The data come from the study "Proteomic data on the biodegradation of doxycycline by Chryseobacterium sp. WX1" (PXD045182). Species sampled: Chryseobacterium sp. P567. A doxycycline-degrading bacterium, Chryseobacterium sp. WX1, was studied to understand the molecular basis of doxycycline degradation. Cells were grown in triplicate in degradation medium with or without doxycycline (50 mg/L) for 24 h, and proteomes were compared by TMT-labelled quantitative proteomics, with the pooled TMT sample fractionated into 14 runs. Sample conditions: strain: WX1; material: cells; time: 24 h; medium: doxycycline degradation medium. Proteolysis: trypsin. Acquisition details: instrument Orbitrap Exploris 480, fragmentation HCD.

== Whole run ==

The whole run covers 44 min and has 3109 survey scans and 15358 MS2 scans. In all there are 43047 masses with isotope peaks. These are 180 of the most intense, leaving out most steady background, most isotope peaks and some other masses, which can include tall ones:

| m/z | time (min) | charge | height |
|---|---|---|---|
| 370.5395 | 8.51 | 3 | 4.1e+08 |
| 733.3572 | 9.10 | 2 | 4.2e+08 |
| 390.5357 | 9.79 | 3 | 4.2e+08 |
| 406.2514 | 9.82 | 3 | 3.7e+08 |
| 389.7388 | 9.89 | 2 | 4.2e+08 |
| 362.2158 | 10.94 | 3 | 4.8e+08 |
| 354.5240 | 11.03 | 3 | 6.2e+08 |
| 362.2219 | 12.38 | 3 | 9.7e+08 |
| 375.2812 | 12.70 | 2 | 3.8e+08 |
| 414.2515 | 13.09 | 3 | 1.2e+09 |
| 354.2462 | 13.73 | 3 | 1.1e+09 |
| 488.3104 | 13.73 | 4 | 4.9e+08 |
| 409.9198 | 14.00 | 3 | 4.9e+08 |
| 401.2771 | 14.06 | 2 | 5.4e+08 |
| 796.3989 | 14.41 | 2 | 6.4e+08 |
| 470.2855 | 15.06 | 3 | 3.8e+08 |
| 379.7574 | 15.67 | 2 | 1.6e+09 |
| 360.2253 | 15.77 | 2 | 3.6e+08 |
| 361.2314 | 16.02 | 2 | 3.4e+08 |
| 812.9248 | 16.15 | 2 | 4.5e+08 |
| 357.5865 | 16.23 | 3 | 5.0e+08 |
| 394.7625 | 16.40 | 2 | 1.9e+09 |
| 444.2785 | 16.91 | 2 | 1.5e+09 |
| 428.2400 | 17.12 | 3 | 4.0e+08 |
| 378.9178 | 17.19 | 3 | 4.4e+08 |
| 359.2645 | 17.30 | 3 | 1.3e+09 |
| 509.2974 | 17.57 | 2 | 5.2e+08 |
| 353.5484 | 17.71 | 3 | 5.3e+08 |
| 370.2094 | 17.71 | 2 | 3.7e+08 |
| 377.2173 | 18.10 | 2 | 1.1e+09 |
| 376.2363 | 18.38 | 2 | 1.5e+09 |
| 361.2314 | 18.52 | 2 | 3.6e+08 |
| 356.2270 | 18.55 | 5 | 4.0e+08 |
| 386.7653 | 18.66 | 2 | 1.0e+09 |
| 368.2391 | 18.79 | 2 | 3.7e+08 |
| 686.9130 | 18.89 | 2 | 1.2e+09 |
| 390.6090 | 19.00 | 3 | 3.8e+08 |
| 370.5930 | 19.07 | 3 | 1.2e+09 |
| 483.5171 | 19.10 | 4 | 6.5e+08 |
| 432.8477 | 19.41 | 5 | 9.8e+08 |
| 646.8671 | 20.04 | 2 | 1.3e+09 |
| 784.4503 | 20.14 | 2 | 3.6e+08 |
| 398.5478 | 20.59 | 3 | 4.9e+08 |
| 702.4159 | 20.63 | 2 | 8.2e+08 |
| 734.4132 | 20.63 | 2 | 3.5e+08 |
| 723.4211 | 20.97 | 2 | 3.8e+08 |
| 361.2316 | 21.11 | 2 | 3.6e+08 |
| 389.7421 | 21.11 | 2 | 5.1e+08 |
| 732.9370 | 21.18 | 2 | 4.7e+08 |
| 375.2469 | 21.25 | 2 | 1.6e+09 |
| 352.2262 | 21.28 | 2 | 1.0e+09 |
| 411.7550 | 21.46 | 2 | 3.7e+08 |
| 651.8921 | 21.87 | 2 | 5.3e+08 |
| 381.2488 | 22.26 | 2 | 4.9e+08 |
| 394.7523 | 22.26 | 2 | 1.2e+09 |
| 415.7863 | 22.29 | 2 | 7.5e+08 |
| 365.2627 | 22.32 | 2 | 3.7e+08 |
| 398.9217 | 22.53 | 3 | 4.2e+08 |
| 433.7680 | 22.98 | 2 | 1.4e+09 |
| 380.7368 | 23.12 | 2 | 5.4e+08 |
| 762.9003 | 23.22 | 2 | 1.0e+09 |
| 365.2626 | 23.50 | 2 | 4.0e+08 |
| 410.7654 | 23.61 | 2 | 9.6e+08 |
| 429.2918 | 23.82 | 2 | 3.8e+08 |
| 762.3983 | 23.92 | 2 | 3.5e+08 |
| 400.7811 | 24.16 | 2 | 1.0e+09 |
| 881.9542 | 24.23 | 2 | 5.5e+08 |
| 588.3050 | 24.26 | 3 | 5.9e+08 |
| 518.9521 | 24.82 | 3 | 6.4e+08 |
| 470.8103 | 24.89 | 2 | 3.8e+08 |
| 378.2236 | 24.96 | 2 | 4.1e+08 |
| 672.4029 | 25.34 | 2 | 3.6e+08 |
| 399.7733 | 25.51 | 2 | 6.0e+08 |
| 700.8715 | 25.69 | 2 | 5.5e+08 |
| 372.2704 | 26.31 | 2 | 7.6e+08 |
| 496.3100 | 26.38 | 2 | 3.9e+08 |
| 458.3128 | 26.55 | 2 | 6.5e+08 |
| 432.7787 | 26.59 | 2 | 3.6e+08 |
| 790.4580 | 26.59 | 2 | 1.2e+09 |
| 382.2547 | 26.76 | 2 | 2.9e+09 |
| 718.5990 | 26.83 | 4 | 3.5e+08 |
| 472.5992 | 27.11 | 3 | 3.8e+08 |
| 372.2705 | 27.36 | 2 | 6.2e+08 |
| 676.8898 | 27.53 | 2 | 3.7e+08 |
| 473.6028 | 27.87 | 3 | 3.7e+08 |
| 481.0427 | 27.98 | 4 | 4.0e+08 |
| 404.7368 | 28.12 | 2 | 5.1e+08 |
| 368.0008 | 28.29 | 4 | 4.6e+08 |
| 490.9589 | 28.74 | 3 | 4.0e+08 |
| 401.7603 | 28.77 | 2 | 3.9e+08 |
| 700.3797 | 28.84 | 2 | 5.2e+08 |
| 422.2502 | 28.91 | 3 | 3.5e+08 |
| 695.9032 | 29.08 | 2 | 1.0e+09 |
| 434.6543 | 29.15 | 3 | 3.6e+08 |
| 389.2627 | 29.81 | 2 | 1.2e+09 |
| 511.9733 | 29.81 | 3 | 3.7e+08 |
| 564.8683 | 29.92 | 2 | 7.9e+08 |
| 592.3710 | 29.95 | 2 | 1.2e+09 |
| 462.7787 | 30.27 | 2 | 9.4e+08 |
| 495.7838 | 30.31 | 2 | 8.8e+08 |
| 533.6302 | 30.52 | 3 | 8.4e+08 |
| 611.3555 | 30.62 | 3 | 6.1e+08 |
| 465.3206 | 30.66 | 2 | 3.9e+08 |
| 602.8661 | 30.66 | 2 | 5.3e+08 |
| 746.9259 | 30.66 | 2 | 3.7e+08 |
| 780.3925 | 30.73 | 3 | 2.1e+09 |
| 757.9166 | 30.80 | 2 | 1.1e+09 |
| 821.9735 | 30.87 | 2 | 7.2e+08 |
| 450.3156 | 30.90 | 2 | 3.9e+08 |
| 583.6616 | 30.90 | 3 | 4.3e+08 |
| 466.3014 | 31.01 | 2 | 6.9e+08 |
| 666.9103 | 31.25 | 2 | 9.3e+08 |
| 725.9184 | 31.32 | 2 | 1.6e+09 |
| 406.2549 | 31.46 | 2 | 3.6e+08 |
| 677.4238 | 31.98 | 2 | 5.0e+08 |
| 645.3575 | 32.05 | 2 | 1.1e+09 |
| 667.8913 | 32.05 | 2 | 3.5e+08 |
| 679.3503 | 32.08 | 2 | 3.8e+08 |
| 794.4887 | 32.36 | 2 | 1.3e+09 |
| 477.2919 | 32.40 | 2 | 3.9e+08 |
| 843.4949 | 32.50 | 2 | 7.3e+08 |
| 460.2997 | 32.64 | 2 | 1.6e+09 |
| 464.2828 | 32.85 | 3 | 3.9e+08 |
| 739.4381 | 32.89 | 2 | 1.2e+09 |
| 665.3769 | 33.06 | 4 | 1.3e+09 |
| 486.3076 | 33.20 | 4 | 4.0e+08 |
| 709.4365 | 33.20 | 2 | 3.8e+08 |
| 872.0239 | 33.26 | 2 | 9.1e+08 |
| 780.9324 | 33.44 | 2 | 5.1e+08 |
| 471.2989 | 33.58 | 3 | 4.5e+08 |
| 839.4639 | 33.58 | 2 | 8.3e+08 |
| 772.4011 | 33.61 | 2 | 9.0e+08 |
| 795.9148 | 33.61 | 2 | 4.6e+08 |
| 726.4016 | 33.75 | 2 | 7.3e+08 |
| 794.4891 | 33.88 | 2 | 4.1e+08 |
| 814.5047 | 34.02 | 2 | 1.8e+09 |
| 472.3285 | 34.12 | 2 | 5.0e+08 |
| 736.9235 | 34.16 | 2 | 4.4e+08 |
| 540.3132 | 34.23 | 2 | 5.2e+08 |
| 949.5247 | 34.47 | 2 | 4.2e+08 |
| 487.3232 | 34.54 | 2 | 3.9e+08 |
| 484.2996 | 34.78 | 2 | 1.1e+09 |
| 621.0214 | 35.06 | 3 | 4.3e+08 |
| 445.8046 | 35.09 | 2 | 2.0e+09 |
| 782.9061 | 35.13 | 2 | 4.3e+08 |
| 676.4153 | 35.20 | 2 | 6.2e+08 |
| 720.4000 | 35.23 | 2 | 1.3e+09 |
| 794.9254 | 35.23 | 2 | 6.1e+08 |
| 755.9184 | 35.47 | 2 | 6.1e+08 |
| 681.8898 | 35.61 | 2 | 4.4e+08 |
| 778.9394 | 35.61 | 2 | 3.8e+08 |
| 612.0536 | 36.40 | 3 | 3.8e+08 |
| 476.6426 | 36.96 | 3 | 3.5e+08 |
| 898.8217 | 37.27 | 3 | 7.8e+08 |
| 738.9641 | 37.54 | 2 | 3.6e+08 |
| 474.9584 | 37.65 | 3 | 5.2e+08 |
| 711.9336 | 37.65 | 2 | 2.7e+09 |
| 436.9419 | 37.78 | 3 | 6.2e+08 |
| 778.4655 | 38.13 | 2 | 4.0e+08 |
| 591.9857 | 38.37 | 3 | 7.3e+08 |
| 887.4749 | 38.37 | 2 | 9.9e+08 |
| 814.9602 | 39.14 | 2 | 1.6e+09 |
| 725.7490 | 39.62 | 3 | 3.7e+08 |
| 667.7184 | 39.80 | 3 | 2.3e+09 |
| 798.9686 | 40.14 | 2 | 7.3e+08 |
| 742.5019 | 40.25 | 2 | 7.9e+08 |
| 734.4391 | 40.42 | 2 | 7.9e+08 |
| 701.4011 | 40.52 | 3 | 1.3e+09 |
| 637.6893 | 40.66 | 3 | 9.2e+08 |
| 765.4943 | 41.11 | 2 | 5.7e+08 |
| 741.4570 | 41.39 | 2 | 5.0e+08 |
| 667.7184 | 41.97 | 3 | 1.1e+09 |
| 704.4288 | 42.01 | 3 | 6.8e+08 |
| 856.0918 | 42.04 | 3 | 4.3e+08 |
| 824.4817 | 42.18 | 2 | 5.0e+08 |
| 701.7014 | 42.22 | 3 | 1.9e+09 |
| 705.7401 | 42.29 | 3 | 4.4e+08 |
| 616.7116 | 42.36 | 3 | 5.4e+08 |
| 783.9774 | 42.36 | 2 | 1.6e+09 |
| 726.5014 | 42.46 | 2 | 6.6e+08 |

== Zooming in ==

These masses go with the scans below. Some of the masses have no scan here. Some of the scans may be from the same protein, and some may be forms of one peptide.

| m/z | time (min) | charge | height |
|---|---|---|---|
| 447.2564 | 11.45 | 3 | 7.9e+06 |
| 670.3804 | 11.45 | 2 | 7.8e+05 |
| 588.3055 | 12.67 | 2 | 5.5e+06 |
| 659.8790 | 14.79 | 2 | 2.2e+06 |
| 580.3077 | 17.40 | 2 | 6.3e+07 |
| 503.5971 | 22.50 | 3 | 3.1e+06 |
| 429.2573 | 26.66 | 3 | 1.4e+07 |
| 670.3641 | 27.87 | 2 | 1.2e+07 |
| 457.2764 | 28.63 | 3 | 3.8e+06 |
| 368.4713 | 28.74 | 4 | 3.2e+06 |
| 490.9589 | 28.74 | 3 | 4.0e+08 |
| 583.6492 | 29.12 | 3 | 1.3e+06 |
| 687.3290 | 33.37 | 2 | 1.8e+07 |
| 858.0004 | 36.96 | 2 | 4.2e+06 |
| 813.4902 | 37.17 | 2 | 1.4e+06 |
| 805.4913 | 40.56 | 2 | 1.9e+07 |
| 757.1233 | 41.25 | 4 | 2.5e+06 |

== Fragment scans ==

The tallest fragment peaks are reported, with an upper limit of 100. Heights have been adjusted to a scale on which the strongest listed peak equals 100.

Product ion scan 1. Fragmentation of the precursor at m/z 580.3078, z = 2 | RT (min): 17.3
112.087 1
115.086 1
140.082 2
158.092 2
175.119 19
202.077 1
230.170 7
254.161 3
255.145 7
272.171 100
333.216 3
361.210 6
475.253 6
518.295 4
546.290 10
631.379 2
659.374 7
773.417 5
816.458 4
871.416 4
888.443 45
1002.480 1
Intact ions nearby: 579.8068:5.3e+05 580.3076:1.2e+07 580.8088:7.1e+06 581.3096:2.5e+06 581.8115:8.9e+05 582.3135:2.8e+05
Annotated peaks: 112.087: immonium R-NH3; 158.092: y1-NH3; 175.119: y1; 230.170: whole tag; 254.161: y2-H2O; 255.145: y2-NH3; 272.171: y2; 333.216: a1; 361.210: b1; 475.253: b2; 518.295: a3; 546.290: b3; 631.379: a4; 659.374: b4; 773.417: b5; 871.416: b6-NH3; 888.443: b6
Proposed peptide: (tmt)-MNAINDPR
Est. probability: 99%
Other possibilities: none close
Protein: Fused isobutyryl-CoA mutase (icmF, A0A1Z3W583, Chryseobacterium indologenes)

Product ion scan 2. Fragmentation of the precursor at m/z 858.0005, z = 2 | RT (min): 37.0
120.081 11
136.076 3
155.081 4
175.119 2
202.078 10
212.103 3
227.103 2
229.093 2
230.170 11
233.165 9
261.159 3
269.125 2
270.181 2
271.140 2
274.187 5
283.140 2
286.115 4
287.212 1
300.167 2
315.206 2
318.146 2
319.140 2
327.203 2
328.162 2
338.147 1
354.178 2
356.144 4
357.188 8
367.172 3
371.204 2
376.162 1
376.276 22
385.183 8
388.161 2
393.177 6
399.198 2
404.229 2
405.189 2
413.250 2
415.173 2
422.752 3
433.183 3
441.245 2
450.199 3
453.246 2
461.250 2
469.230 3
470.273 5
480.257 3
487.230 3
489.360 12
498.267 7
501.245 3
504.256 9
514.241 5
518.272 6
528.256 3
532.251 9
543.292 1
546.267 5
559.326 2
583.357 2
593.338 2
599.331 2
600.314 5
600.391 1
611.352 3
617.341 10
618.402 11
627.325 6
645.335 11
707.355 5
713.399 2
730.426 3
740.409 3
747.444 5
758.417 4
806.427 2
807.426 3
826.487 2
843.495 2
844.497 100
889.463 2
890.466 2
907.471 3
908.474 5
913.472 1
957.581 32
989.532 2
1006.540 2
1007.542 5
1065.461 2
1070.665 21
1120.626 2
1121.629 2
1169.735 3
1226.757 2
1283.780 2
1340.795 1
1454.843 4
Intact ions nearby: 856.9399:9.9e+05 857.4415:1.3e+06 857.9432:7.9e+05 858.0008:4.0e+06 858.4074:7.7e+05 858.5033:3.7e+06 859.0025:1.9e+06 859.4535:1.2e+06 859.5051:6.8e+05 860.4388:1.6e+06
Annotated peaks: 120.081: immonium F; 227.103: internal-PE; 229.093: internal-GGGG; 230.170: whole tag; 233.165: a2; 261.159: b2; 270.181: internal-GVI; 271.140: internal-GGGV; 300.167: b3-H2O; 319.140: internal-FGGG; 327.203: internal-GGVI; 356.144: internal-PEE; 357.188: b4-H2O; 376.276: y1; 469.230: internal-LPEE; 489.360: y2; 518.272: a7; 528.256: b7-H2O; 546.267: b7; 600.391: y3-H2O; 617.341: a8; 618.402: y3; 627.325: b8-H2O; 645.335: b8; 730.426: a9; 740.409: b9-H2O; 747.444: y4; 758.417: b9; 826.487: y5-H2O; 844.497: y5; 957.581: y6; 1070.665: y7; 1169.735: y8; 1226.757: y9; 1283.780: y10; 1340.795: y11; 1454.843: y13
Proposed peptide: IFGGGGGVILPEEIK(tmt)
Est. probability: 99%
Other possibilities: none close
Protein: Fused isobutyryl-CoA mutase (icmF, A0A1Z3W583, Chryseobacterium indologenes)

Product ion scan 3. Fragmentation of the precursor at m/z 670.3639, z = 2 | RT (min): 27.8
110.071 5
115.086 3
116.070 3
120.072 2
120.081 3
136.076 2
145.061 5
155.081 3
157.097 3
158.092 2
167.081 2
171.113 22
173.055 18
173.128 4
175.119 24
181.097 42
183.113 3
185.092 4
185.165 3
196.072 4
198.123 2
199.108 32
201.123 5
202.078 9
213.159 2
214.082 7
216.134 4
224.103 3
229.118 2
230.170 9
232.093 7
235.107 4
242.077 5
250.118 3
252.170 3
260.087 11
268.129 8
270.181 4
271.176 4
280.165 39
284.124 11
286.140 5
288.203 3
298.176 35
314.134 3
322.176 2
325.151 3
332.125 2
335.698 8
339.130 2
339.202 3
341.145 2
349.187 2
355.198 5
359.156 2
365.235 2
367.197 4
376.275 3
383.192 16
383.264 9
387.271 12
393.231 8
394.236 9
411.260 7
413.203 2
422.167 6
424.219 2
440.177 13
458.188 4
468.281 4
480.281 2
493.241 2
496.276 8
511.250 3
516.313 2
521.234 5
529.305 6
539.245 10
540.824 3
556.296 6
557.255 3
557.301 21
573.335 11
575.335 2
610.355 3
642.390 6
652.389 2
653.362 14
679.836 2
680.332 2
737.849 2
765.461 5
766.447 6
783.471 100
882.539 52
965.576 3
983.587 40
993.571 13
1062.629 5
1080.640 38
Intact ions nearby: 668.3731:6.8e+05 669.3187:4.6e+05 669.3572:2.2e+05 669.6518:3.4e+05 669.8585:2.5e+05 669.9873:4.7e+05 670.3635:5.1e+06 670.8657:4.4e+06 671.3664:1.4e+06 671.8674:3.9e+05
Annotated peaks: 145.061: a2; 155.081: internal-PG; 157.097: internal-SP-CO; 158.092: y1-NH3; 167.081: internal-SP-H2O; 171.113: internal-PT-CO; 173.055: b2; 173.128: internal-TV-CO; 175.119: y1; 181.097: internal-PT-H2O; 183.113: internal-TV-H2O; 185.092: internal-SP; 185.165: internal-VL-CO; 199.108: internal-PT; 201.123: internal-TV; 213.159: internal-VL; 229.118: internal-EV; 232.093: a3; 242.077: b3-H2O; 260.087: b3; 268.129: internal-SPT-H2O; 271.176: y2-NH3; 280.165: internal-PTV-H2O; 284.124: internal-PGE; 286.140: internal-SPT; 288.203: y2; 298.176: internal-PTV; 335.698: y6++; 339.130: b4-H2O; 383.192: internal-PGEV; 387.271: y3; 411.260: internal-PTVL; 440.177: b5-H2O; 458.188: b5; 496.276: internal-PGEVI; 516.313: y4; 539.245: b6-H2O; 540.824: y10++; 557.255: b6; 573.335: y5; 575.335: y11-H2O++; 653.362: y6-NH3; 765.461: y7-H2O; 766.447: y7-NH3; 783.471: y7; 882.539: y8; 965.576: y9-H2O; 983.587: y9; 1062.629: y10-H2O; 1080.640: y10
Proposed peptide: DGSPTVLPGEVIR
Est. probability: 99%
Other possibilities: none close
Protein: Fused isobutyryl-CoA mutase (icmF, A0A1Z3W583, Chryseobacterium indologenes)

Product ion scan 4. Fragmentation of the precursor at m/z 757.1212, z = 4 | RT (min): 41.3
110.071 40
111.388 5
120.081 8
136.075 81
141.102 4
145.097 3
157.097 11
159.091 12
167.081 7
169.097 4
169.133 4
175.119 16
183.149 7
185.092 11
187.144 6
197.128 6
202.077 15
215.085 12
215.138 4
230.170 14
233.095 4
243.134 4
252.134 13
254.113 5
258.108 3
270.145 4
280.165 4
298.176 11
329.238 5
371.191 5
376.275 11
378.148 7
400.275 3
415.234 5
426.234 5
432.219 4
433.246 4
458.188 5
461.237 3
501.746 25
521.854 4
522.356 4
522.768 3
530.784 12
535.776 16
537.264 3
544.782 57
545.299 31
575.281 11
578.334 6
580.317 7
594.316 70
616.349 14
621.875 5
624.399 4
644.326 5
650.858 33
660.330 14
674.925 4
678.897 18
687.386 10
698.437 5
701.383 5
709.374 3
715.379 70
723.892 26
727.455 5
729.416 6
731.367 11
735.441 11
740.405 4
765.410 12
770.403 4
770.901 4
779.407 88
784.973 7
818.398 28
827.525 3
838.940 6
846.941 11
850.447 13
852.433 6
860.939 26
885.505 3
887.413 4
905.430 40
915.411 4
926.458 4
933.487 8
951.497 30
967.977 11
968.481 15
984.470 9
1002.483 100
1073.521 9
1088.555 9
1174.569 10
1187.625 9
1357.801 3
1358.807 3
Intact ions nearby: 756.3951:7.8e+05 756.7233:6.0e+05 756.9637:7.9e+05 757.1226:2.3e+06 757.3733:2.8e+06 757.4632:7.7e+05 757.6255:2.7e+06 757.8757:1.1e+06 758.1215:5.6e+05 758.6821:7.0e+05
Annotated peaks: 110.071: immonium H; 136.075: immonium Y; 141.102: internal-AP-CO; 157.097: internal-PS-CO; 167.081: internal-PS-H2O; 169.097: internal-AP; 175.119: y1; 185.092: internal-PS; 187.144: internal-IT-CO; 197.128: internal-IT-H2O; 215.085: internal-MT-H2O; 215.138: internal-IT; 230.170: whole tag; 233.095: internal-MT; 243.134: internal-LE; 252.134: internal-TAP-H2O; 258.108: internal-EQ; 270.145: internal-TAP; 371.191: internal-LEQ; 400.275: b2; 432.219: y3; 458.188: internal-PSSAD; 501.746: y9++; 535.776: b8-H2O++; 537.264: y10++; 544.782: b8++; 545.299: y4; 594.316: b9++; 616.349: b4; 650.858: b10++; 660.330: y5; 687.386: b5; 715.379: b11++; 731.367: y6; 770.403: b12-H2O++; 770.901: b12-NH3++; 779.407: b12++; 818.398: y7; 850.447: b6; 852.433: b13-NH3++; 860.939: b13++; 887.413: y8-H2O; 905.430: y8; 926.458: b14++; 933.487: b7-H2O; 951.497: b7; 967.977: b15-H2O++; 968.481: b15-H2O++ isotope; 984.470: y9-H2O; 1002.483: y9; 1073.521: y10; 1088.555: b8; 1174.569: y11; 1187.625: b9
Proposed peptide: (tmt)-GITDAYTHVLEQYMTAPSSADLQER
Est. probability: 50%
Other possibilities: (tmt)-GLTDAYTHVLEQYMTAPSSADLQER (prob. 50%)
Protein: Iron-containing alcohol dehydrogenase (EU348_09480, A0A411DM07, Chryseobacterium indologenes)

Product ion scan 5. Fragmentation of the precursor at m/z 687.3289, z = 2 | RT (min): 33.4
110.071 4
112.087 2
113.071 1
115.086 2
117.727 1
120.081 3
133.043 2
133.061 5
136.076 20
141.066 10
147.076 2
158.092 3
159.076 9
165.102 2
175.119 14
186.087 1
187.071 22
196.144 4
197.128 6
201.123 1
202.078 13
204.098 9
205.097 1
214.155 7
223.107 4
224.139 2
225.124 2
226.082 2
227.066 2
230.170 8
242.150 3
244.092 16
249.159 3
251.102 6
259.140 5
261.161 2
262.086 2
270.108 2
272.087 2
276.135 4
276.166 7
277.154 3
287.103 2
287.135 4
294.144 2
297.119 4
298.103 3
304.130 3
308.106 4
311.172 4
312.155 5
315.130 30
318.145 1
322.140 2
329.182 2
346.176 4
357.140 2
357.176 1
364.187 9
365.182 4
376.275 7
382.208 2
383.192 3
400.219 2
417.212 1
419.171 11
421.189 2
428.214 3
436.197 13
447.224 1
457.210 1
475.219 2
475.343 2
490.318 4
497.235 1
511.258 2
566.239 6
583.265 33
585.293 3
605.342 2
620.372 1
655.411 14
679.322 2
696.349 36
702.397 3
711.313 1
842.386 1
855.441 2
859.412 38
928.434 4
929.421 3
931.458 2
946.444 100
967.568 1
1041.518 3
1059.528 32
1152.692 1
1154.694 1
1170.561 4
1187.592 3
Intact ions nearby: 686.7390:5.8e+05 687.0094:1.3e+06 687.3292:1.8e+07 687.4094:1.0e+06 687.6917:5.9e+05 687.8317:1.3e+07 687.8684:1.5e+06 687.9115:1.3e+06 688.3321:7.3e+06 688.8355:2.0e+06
Annotated peaks: 112.087: immonium R-NH3; 120.081: immonium F; 133.043: immonium C(cam); 136.076: immonium Y; 158.092: y1-NH3; 159.076: a2; 175.119: y1; 187.071: b2; 201.123: internal-LS; 214.155: internal-QL-CO; 223.107: internal-SY-CO; 242.150: internal-QL; 244.092: internal-DQ; 249.159: internal-YL-CO; 251.102: internal-SY; 259.140: y2-NH3; 261.161: internal-LF; 262.086: internal-C(cam)T; 276.166: y2; 277.154: internal-YL; 287.135: a3; 297.119: b3-H2O; 298.103: b3-NH3; 308.106: internal-FC(cam); 311.172: internal-QLS-H2O; 315.130: b3; 329.182: internal-QLS; 346.176: internal-LSY-H2O; 357.176: internal-DQL; 364.187: internal-LSY; 400.219: a4; 419.171: y3-NH3; 421.189: internal-LFC(cam); 428.214: b4; 436.197: y3; 497.235: b5-H2O; 511.258: internal-SYLF; 566.239: y4-NH3; 583.265: y4; 585.293: y9-H2O++; 679.322: y5-NH3; 696.349: y5; 842.386: y6-NH3; 859.412: y6; 928.434: y7-H2O; 929.421: y7-NH3; 946.444: y7; 1041.518: y8-H2O; 1059.528: y8; 1170.561: y9-NH3; 1187.592: y9
Proposed peptide: ADQLSYLFC(cam)TR
Est. probability: 99%
Other possibilities: none close
Protein: ribose-phosphate diphosphokinase (EU348_18170, A0A411DRL4, Chryseobacterium indologenes)

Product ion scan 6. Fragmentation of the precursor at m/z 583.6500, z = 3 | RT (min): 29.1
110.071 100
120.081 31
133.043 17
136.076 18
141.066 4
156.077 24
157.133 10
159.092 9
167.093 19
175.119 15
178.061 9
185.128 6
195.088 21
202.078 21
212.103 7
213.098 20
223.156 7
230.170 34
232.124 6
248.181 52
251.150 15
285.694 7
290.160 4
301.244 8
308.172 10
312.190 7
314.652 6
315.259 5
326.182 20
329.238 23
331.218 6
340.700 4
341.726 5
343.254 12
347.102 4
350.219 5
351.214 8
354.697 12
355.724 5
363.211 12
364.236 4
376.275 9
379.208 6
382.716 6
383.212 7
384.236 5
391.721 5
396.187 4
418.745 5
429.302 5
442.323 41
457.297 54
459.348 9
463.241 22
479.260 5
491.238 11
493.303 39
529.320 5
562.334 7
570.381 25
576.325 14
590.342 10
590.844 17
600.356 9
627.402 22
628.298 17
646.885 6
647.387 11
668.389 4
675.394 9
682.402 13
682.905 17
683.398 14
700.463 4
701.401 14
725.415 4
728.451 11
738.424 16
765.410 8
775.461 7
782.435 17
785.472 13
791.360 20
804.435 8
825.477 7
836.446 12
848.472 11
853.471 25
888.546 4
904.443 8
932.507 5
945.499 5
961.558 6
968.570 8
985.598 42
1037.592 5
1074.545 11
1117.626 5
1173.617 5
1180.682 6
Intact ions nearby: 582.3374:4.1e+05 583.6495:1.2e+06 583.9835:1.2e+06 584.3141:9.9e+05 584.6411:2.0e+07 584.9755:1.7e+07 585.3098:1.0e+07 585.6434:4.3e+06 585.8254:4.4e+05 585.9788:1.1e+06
Annotated peaks: 110.071: immonium H; 133.043: immonium C(cam); 156.077: y1; 195.088: y2-H2O; 213.098: y2; 230.170: whole tag; 232.124: y4++; 301.244: a1; 308.172: y3-H2O; 326.182: y3; 329.238: b1; 347.102: internal-GC(cam)E; 350.219: internal-VIH; 364.236: internal-IHL; 442.323: b2; 463.241: y4; 479.260: internal-EVIH; 570.381: b3; 576.325: y5; 627.402: b4; 675.394: y6; 728.451: b5; 785.472: b6; 804.435: y7; 945.499: b7; 1074.545: b8; 1173.617: b9
Proposed peptide: (tmt)-VIQGTGC(cam)EVIHLGH
Est. probability: 99%
Other possibilities: none close
Protein: Fused isobutyryl-CoA mutase (icmF, A0A1Z3W583, Chryseobacterium indologenes)

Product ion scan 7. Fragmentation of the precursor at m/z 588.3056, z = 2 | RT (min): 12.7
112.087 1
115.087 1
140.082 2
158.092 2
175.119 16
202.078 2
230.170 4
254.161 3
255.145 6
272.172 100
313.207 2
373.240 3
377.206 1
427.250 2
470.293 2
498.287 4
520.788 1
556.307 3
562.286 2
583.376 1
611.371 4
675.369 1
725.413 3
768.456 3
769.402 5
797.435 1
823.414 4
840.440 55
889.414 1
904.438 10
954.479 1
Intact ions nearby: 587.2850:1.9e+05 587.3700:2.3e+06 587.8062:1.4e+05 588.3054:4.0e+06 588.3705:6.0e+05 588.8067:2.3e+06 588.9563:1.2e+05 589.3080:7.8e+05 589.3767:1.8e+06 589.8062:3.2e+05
Relative to scan 1, the neutral mass is about 16.00 Da heavier. Recurring here: scan 1's y1 and y2. Moved by the same mass: scan 1's b1 to 377.206, b3 to 562.286, b4 to 675.369, b6 to 904.438.
Annotated peaks: 112.087: immonium R-NH3; 158.092: y1-NH3; 175.119: y1; 230.170: whole tag; 254.161: y2-H2O; 255.145: y2-NH3; 272.172: y2; 377.206: b1; 427.250: b2-CH4SO; 498.287: b3-CH4SO; 556.307: precursor-CH4SO++; 562.286: b3; 611.371: b4-CH4SO; 675.369: b4; 725.413: b5-CH4SO; 840.440: b6-CH4SO; 904.438: b6
Proposed peptide: (tmt)-M(ox)NAINDPR
Est. probability: 99%
Other possibilities: none close
Protein: Fused isobutyryl-CoA mutase (icmF, A0A1Z3W583, Chryseobacterium indologenes)

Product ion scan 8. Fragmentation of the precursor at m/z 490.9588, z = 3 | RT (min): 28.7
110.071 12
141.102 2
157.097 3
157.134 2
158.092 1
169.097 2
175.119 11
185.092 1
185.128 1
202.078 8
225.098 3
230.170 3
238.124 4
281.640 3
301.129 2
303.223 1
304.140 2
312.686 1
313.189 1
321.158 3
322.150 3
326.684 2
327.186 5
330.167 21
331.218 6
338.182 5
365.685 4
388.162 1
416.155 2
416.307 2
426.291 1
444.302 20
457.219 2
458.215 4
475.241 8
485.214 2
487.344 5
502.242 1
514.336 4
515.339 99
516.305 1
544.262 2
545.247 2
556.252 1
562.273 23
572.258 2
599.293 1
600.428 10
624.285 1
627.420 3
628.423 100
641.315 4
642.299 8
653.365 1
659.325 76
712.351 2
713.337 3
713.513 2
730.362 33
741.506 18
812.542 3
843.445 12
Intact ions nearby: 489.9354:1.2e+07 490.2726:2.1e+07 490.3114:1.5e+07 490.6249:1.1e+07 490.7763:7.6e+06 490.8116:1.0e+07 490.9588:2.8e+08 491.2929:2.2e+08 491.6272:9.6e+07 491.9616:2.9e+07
Annotated peaks: 110.071: immonium H; 141.102: internal-AP-CO; 157.097: internal-PS-CO; 157.134: internal-LA-CO; 158.092: y1-NH3; 169.097: internal-AP; 175.119: y1; 185.092: internal-PS; 185.128: internal-LA; 225.098: internal-SH; 230.170: whole tag; 238.124: y3++; 281.640: y4++; 301.129: internal-HY; 303.223: a1; 304.140: internal-PSH-H2O; 321.158: y2-NH3; 322.150: internal-PSH; 330.167: y5++; 331.218: b1; 338.182: y2; 365.685: y6++; 388.162: internal-SHY; 416.307: a2; 426.291: b2-H2O; 444.302: b2; 458.215: y3-NH3; 475.241: y3; 485.214: internal-PSHY; 487.344: a3; 515.339: b3; 544.262: y4-H2O; 545.247: y4-NH3; 562.273: y4; 600.428: a4; 628.423: b4; 641.315: y5-H2O; 642.299: y5-NH3; 659.325: y5; 712.351: y6-H2O; 713.337: y6-NH3; 713.513: a5; 730.362: y6; 741.506: b5; 812.542: b6; 843.445: y7
Proposed peptide: (tmt)-TLAIIAPSHYR
Est. probability: 99%
Other possibilities: none close
Protein: Iron-containing alcohol dehydrogenase (EU348_09480, A0A411DM07, Chryseobacterium indologenes)

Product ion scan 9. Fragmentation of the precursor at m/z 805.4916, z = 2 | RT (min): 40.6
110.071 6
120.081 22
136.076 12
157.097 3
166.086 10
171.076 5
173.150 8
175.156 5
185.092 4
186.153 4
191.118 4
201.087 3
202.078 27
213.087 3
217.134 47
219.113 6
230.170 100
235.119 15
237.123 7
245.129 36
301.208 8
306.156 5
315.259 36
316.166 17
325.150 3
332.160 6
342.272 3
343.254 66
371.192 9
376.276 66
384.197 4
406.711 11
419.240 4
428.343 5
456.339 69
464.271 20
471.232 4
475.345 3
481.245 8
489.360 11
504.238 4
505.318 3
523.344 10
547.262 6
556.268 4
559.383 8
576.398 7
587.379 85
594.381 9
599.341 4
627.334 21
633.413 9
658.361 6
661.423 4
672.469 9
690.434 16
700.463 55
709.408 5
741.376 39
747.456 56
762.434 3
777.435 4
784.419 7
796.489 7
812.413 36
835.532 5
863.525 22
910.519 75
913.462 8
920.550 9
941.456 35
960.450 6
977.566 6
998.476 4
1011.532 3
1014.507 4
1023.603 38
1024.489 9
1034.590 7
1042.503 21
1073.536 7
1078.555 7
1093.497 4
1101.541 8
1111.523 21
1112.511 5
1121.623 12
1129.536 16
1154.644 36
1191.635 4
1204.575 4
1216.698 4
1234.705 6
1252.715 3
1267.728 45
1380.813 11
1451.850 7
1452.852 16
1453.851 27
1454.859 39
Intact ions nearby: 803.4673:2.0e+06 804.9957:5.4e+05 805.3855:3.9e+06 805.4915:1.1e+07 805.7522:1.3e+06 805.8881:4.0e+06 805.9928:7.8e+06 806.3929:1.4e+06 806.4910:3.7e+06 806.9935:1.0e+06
Annotated peaks: 136.076: immonium Y; 230.170: whole tag; 315.259: a1; 343.254: b1; 376.276: y1; 428.343: a2; 456.339: b2; 489.360: y2; 559.383: a3; 587.379: b3; 633.413: y4; 672.469: a4; 690.434: y5; 700.463: b4; 747.456: y6; 796.489: precursor-H2O++; 835.532: a5; 863.525: b5; 910.519: y7; 920.550: b6; 977.566: b7; 1023.603: y8; 1034.590: b8; 1121.623: b9; 1154.644: y9; 1216.698: b10-H2O; 1234.705: b10; 1267.728: y10
Proposed peptide: (tmt)-ILMIYGGGSIK(tmt)
Est. probability: 99%
Other possibilities: none close
Protein: Iron-containing alcohol dehydrogenase (EU348_09480, A0A411DM07, Chryseobacterium indologenes)

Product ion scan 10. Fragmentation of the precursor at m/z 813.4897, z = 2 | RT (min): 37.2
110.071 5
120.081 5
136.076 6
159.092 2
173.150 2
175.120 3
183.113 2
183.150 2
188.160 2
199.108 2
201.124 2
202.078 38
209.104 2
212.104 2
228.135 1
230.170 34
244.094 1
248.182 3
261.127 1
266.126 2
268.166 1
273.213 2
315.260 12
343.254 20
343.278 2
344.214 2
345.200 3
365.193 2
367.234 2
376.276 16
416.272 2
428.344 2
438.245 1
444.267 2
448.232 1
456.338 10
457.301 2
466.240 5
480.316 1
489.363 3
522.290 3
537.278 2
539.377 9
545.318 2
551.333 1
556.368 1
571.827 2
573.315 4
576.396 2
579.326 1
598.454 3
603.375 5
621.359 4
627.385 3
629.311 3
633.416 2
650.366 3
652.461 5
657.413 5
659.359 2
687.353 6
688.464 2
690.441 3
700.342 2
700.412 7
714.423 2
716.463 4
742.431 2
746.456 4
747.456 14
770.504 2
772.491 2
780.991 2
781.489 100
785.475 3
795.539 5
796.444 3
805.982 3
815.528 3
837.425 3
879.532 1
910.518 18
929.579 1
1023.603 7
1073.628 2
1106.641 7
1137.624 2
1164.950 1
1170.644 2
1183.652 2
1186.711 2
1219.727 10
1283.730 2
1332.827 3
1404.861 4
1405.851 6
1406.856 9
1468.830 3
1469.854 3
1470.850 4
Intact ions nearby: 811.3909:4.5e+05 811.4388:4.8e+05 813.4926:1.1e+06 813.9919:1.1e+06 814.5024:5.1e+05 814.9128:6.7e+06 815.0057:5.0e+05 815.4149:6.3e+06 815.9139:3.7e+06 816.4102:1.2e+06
Relative to scan 9, the neutral mass is about 16.00 Da heavier. Shared peaks include that scan's b2, y1, y2, y4, y5, y6, y7 and y8. Moved by the same mass: scan 9's b3 to 603.375, b4 to 716.463, b5 to 879.532, b9 to 1137.624, y9 to 1170.644.
Annotated peaks: 136.076: immonium Y; 230.170: whole tag; 315.260: a1; 343.254: b1; 376.276: y1; 428.344: a2; 456.338: b2; 489.363: y2; 537.278: internal-LM(ox)IY; 539.377: b3-CH4SO; 576.396: y3; 603.375: b3; 633.416: y4; 652.461: b4-CH4SO; 688.464: a4; 690.441: y5; 716.463: b4; 747.456: y6; 781.489: precursor-CH4SO++; 815.528: b5-CH4SO; 879.532: b5; 910.518: y7; 1023.603: y8; 1073.628: b9-CH4SO; 1106.641: y9-CH4SO; 1137.624: b9; 1170.644: y9; 1186.711: b10-CH4SO; 1219.727: y10-CH4SO; 1283.730: y10
Proposed peptide: (tmt)-ILM(ox)IYGGGSIK(tmt)
Est. probability: 99%
Other possibilities: none close
Protein: Iron-containing alcohol dehydrogenase (EU348_09480, A0A411DM07, Chryseobacterium indologenes)

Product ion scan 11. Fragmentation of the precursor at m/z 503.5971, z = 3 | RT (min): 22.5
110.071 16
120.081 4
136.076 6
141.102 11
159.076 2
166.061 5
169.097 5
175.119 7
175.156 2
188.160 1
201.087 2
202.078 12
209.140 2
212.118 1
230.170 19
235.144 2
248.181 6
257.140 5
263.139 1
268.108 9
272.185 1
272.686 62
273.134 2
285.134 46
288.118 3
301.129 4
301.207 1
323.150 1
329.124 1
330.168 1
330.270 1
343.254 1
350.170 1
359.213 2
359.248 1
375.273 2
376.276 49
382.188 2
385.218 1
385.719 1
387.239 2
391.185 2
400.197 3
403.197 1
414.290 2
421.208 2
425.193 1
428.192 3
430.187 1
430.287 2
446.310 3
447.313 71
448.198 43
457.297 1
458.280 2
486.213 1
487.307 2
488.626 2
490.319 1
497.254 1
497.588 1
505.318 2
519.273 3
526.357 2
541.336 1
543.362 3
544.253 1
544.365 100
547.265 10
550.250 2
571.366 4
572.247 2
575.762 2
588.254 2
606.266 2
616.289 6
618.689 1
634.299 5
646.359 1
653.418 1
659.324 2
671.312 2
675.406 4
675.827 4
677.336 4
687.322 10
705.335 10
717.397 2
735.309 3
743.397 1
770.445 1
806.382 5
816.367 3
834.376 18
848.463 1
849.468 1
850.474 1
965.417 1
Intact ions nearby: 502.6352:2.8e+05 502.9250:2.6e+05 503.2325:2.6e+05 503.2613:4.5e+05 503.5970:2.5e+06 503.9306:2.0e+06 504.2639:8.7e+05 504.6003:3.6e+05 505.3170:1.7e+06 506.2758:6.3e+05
Annotated peaks: 110.071: immonium H; 120.081: immonium F; 136.076: immonium Y; 141.102: internal-PA-CO; 159.076: internal-SA; 169.097: internal-PA; 201.087: internal-AE; 230.170: whole tag; 235.144: internal-YV-CO; 257.140: a2; 263.139: internal-YV; 272.686: y3++; 273.134: internal-HY-CO; 285.134: b2; 288.118: internal-SAE; 301.129: internal-HY; 350.170: internal-YVS; 359.248: y1-NH3; 376.276: y1; 400.197: internal-HYV; 421.208: internal-YVSA; 430.187: b3-H2O; 430.287: y2-NH3; 447.313: y2; 448.198: b3; 519.273: a4; 526.357: y3-H2O; 544.365: y3; 547.265: b4; 616.289: b5-H2O; 634.299: b5; 675.406: y4; 677.336: a6; 687.322: b6-H2O; 705.335: b6; 806.382: a7; 816.367: b7-H2O; 834.376: b7; 965.417: b8
Proposed peptide: FHYVSAEMPAK(tmt)
Est. probability: 99%
Other possibilities: none close
Protein: Fused isobutyryl-CoA mutase (icmF, A0A1Z3W583, Chryseobacterium indologenes)

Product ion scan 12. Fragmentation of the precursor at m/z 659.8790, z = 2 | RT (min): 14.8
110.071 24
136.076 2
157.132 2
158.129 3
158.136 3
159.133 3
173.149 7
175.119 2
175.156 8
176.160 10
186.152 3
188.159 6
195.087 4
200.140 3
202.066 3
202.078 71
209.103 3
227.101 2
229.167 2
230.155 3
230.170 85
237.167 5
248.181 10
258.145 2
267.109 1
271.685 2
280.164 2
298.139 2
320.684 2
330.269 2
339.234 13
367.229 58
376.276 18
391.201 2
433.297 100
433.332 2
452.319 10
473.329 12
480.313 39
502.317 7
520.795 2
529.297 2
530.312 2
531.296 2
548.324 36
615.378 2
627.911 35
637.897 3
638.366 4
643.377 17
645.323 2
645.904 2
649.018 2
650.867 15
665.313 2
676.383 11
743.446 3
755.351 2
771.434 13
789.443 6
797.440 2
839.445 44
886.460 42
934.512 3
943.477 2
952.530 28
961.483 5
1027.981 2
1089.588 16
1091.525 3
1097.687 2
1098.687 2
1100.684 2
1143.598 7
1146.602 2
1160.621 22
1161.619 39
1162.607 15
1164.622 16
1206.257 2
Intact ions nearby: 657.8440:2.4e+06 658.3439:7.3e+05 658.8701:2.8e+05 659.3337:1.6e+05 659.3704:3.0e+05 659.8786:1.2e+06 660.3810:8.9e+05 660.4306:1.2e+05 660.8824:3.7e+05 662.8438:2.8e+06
Annotated peaks: 110.071: immonium H; 136.076: immonium Y; 230.170: whole tag; 339.234: a1; 367.229: b1; 376.276: y1; 433.297: y2; 452.319: a2; 480.313: b2; 530.312: y3-NH3; 615.378: a3; 643.377: b3; 676.383: y4; 839.445: y5; 886.460: b5; 934.512: y6-H2O; 943.477: b6; 952.530: y6
Proposed peptide: (tmt)-HIYENGK(tmt)
Est. probability: 40%
Other possibilities: another sequence or form (prob. 60%)
Protein: UDP-N-acetylmuramate--L-alanine ligase (murC, A0AAJ1VJR0, Chryseobacterium gambrini), if the peptide is right

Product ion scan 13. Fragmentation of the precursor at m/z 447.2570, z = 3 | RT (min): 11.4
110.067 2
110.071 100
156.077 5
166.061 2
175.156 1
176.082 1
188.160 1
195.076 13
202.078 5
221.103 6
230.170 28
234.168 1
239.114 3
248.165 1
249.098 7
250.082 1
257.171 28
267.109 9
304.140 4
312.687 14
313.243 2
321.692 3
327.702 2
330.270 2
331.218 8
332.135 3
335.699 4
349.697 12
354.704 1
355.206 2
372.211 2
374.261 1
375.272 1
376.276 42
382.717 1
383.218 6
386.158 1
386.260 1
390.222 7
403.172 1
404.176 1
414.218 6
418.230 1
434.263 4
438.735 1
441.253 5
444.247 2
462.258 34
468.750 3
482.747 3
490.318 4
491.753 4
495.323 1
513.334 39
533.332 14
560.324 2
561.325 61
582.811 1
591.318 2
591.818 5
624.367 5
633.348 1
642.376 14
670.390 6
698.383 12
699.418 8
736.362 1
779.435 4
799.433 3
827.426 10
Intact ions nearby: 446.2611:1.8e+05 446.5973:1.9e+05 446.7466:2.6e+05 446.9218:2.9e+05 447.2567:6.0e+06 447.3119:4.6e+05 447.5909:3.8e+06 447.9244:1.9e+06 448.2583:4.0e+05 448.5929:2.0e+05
Annotated peaks: 110.071: immonium H; 230.170: whole tag; 239.114: internal-HE-CO; 249.098: internal-HE-H2O; 257.171: y2++; 267.109: internal-HE; 312.687: y3-H2O++; 321.692: y3++; 331.218: b1; 349.697: b4++; 376.276: y1; 390.222: y4++; 414.218: b5++; 434.263: a2; 441.253: precursor-H2O+++; 444.247: b2-H2O; 462.258: b2; 482.747: b6++; 495.323: y2-H2O; 513.334: y2; 533.332: a3; 561.325: b3; 624.367: y3-H2O; 642.376: y3; 670.390: a4; 698.383: b4; 779.435: y4; 799.433: a5; 827.426: b5
Proposed peptide: (tmt)-TMVHEHK(tmt)
Est. probability: 99%
Other possibilities: none close
Protein: ribose-phosphate diphosphokinase (EU348_18170, A0A411DRL4, Chryseobacterium indologenes)

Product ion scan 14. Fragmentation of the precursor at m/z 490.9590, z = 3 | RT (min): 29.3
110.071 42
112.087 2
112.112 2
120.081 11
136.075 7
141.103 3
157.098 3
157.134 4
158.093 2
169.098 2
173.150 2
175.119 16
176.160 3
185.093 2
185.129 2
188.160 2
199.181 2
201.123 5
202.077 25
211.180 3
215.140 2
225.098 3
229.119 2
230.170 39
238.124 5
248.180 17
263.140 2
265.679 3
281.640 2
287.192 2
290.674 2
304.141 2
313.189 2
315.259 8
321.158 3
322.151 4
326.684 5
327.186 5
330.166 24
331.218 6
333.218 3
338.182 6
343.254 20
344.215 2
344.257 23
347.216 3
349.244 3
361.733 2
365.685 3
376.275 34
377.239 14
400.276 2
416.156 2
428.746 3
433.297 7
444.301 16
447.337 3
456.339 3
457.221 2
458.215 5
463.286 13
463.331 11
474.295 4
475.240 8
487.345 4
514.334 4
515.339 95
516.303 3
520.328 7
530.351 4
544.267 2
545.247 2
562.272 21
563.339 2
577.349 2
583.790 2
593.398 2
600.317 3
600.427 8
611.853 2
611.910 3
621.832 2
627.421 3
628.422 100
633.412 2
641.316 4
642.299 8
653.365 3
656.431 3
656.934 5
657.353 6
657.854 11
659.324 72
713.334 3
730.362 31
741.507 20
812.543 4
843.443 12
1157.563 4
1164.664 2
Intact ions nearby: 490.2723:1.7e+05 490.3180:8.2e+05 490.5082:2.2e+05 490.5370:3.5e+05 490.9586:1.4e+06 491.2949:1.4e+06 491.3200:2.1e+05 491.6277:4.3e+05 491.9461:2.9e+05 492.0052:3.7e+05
The same precursor as scan 8. The peaks in common include scan 8's y3++, y4, y4++, y5, y5++, y6, y6++ and y7.
Annotated peaks: 110.071: immonium H; 112.087: immonium R-NH3; 136.075: immonium Y; 141.103: internal-AP-CO; 157.098: internal-PS-CO; 157.134: internal-LA-CO; 158.093: y1-NH3; 169.098: internal-AP; 175.119: y1; 185.093: internal-PS; 185.129: internal-LA; 225.098: internal-SH; 230.170: whole tag; 238.124: y3++; 281.640: y4++; 304.141: internal-PSH-H2O; 321.158: y2-NH3; 322.151: internal-PSH; 330.166: y5++; 331.218: b1; 338.182: y2; 365.685: y6++; 444.301: b2; 458.215: y3-NH3; 475.240: y3; 487.345: a3; 515.339: b3; 544.267: y4-H2O; 545.247: y4-NH3; 562.272: y4; 600.427: a4; 628.422: b4; 641.316: y5-H2O; 642.299: y5-NH3; 659.324: y5; 713.334: y6-NH3; 730.362: y6; 741.507: b5; 812.543: b6; 843.443: y7
Proposed peptide: (tmt)-TLAIIAPSHYR
Est. probability: 99%
Other possibilities: none close
Protein: Iron-containing alcohol dehydrogenase (EU348_09480, A0A411DM07, Chryseobacterium indologenes)

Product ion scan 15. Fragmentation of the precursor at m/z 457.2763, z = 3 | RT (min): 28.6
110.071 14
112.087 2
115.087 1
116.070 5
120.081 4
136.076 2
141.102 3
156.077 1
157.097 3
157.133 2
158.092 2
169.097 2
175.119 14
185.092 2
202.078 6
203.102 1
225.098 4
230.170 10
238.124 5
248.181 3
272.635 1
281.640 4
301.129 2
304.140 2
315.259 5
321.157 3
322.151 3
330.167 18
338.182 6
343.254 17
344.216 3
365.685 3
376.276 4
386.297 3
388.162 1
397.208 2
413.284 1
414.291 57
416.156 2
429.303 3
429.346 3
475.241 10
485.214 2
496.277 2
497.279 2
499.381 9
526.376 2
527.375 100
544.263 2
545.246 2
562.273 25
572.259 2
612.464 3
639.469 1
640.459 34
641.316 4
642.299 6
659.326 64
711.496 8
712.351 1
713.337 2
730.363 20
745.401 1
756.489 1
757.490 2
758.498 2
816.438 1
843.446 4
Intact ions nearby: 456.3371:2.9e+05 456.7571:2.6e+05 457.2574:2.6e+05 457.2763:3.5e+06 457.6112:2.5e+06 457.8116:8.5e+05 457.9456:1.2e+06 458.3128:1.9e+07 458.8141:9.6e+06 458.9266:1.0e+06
Relative to scan 8, the neutral mass is about 101.05 Da lighter. The peaks in common include that scan's y3++, y4, y4++, y5, y5++, y6, y6++ and y7. Shifted by that mass: scan 8's b2 to 343.254 (b1 here), b3 to 414.291 (b2 here), b4 to 527.375 (b3 here), b5 to 640.459 (b4 here), b6 to 711.496 (b5 here).
Annotated peaks: 110.071: immonium H; 112.087: immonium R-NH3; 136.076: immonium Y; 141.102: internal-AP-CO; 157.097: internal-PS-CO; 158.092: y1-NH3; 169.097: internal-AP; 175.119: y1; 185.092: internal-PS; 225.098: internal-SH; 230.170: whole tag; 238.124: y3++; 272.635: y4-H2O++; 281.640: y4++; 301.129: internal-HY; 304.140: internal-PSH-H2O; 315.259: a1; 321.157: y2-NH3; 322.151: internal-PSH; 330.167: y5++; 338.182: y2; 343.254: b1; 365.685: y6++; 386.297: a2; 388.162: internal-SHY; 414.291: b2; 475.241: y3; 485.214: internal-PSHY; 499.381: a3; 527.375: b3; 544.263: y4-H2O; 545.246: y4-NH3; 562.273: y4; 612.464: a4; 640.459: b4; 641.316: y5-H2O; 642.299: y5-NH3; 659.326: y5; 711.496: b5; 712.351: y6-H2O; 713.337: y6-NH3; 730.363: y6; 843.446: y7
Proposed peptide: (tmt)-LAIIAPSHYR
Est. probability: 99%
Other possibilities: none close
Protein: Iron-containing alcohol dehydrogenase (EU348_09480, A0A411DM07, Chryseobacterium indologenes)

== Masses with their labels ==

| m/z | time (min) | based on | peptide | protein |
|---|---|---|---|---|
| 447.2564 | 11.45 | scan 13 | (tmt)-TMVHEHK(tmt) | ribose-phosphate diphosphokinase (A0A411DRL4) |
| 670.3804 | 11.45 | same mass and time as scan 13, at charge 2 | (tmt)-TMVHEHK(tmt) | ribose-phosphate diphosphokinase (A0A411DRL4) |
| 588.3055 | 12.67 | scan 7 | (tmt)-M(ox)NAINDPR | icmF |
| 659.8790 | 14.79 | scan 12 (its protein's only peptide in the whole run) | (tmt)-HIYENGK(tmt) (only a guess) | murC, if the peptide is right (rests on one peptide) |
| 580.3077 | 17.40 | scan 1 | (tmt)-MNAINDPR | icmF |
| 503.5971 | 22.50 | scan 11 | FHYVSAEMPAK(tmt) | icmF |
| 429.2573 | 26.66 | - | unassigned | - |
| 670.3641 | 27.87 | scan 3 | DGSPTVLPGEVIR | icmF |
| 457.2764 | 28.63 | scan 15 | (tmt)-LAIIAPSHYR | Iron-containing alcohol dehydrogenase (A0A411DM07) |
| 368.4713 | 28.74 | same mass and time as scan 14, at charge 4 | (tmt)-TLAIIAPSHYR | Iron-containing alcohol dehydrogenase (A0A411DM07) |
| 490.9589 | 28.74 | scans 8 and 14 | (tmt)-TLAIIAPSHYR | Iron-containing alcohol dehydrogenase (A0A411DM07) |
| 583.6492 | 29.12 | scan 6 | (tmt)-VIQGTGC(cam)EVIHLGH | icmF |
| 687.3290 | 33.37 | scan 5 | ADQLSYLFC(cam)TR | ribose-phosphate diphosphokinase (A0A411DRL4) |
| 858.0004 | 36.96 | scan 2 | IFGGGGGVILPEEIK(tmt) | icmF |
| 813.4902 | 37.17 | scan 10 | (tmt)-ILM(ox)IYGGGSIK(tmt) | Iron-containing alcohol dehydrogenase (A0A411DM07) |
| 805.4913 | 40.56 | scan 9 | (tmt)-ILMIYGGGSIK(tmt) | Iron-containing alcohol dehydrogenase (A0A411DM07) |
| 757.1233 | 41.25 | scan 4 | (tmt)-GITDAYTHVLEQYMTAPSSADLQER (I or L uncertain) | Iron-containing alcohol dehydrogenase (A0A411DM07) |

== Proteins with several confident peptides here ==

- Scans 1, 2, 3, 6, 7 and 11: 5 peptides of Fused isobutyryl-CoA mutase (icmF, A0A1Z3W583, Chryseobacterium indologenes). These scans cover residues 34-47, 96-110, 252-259, 589-599 and 1031-1043 of its 1115 residues.
- Scans 4, 8, 9, 10, 14 and 15: 4 peptides of Iron-containing alcohol dehydrogenase (EU348_09480, A0A411DM07, Chryseobacterium indologenes). These scans cover residues 32-42, 190-214 and 283-293 of its 387 residues.
- Scans 5 and 13: 2 peptides of ribose-phosphate diphosphokinase (EU348_18170, A0A411DRL4, Chryseobacterium indologenes). These scans cover residues 2-12 and 298-304 of its 312 residues.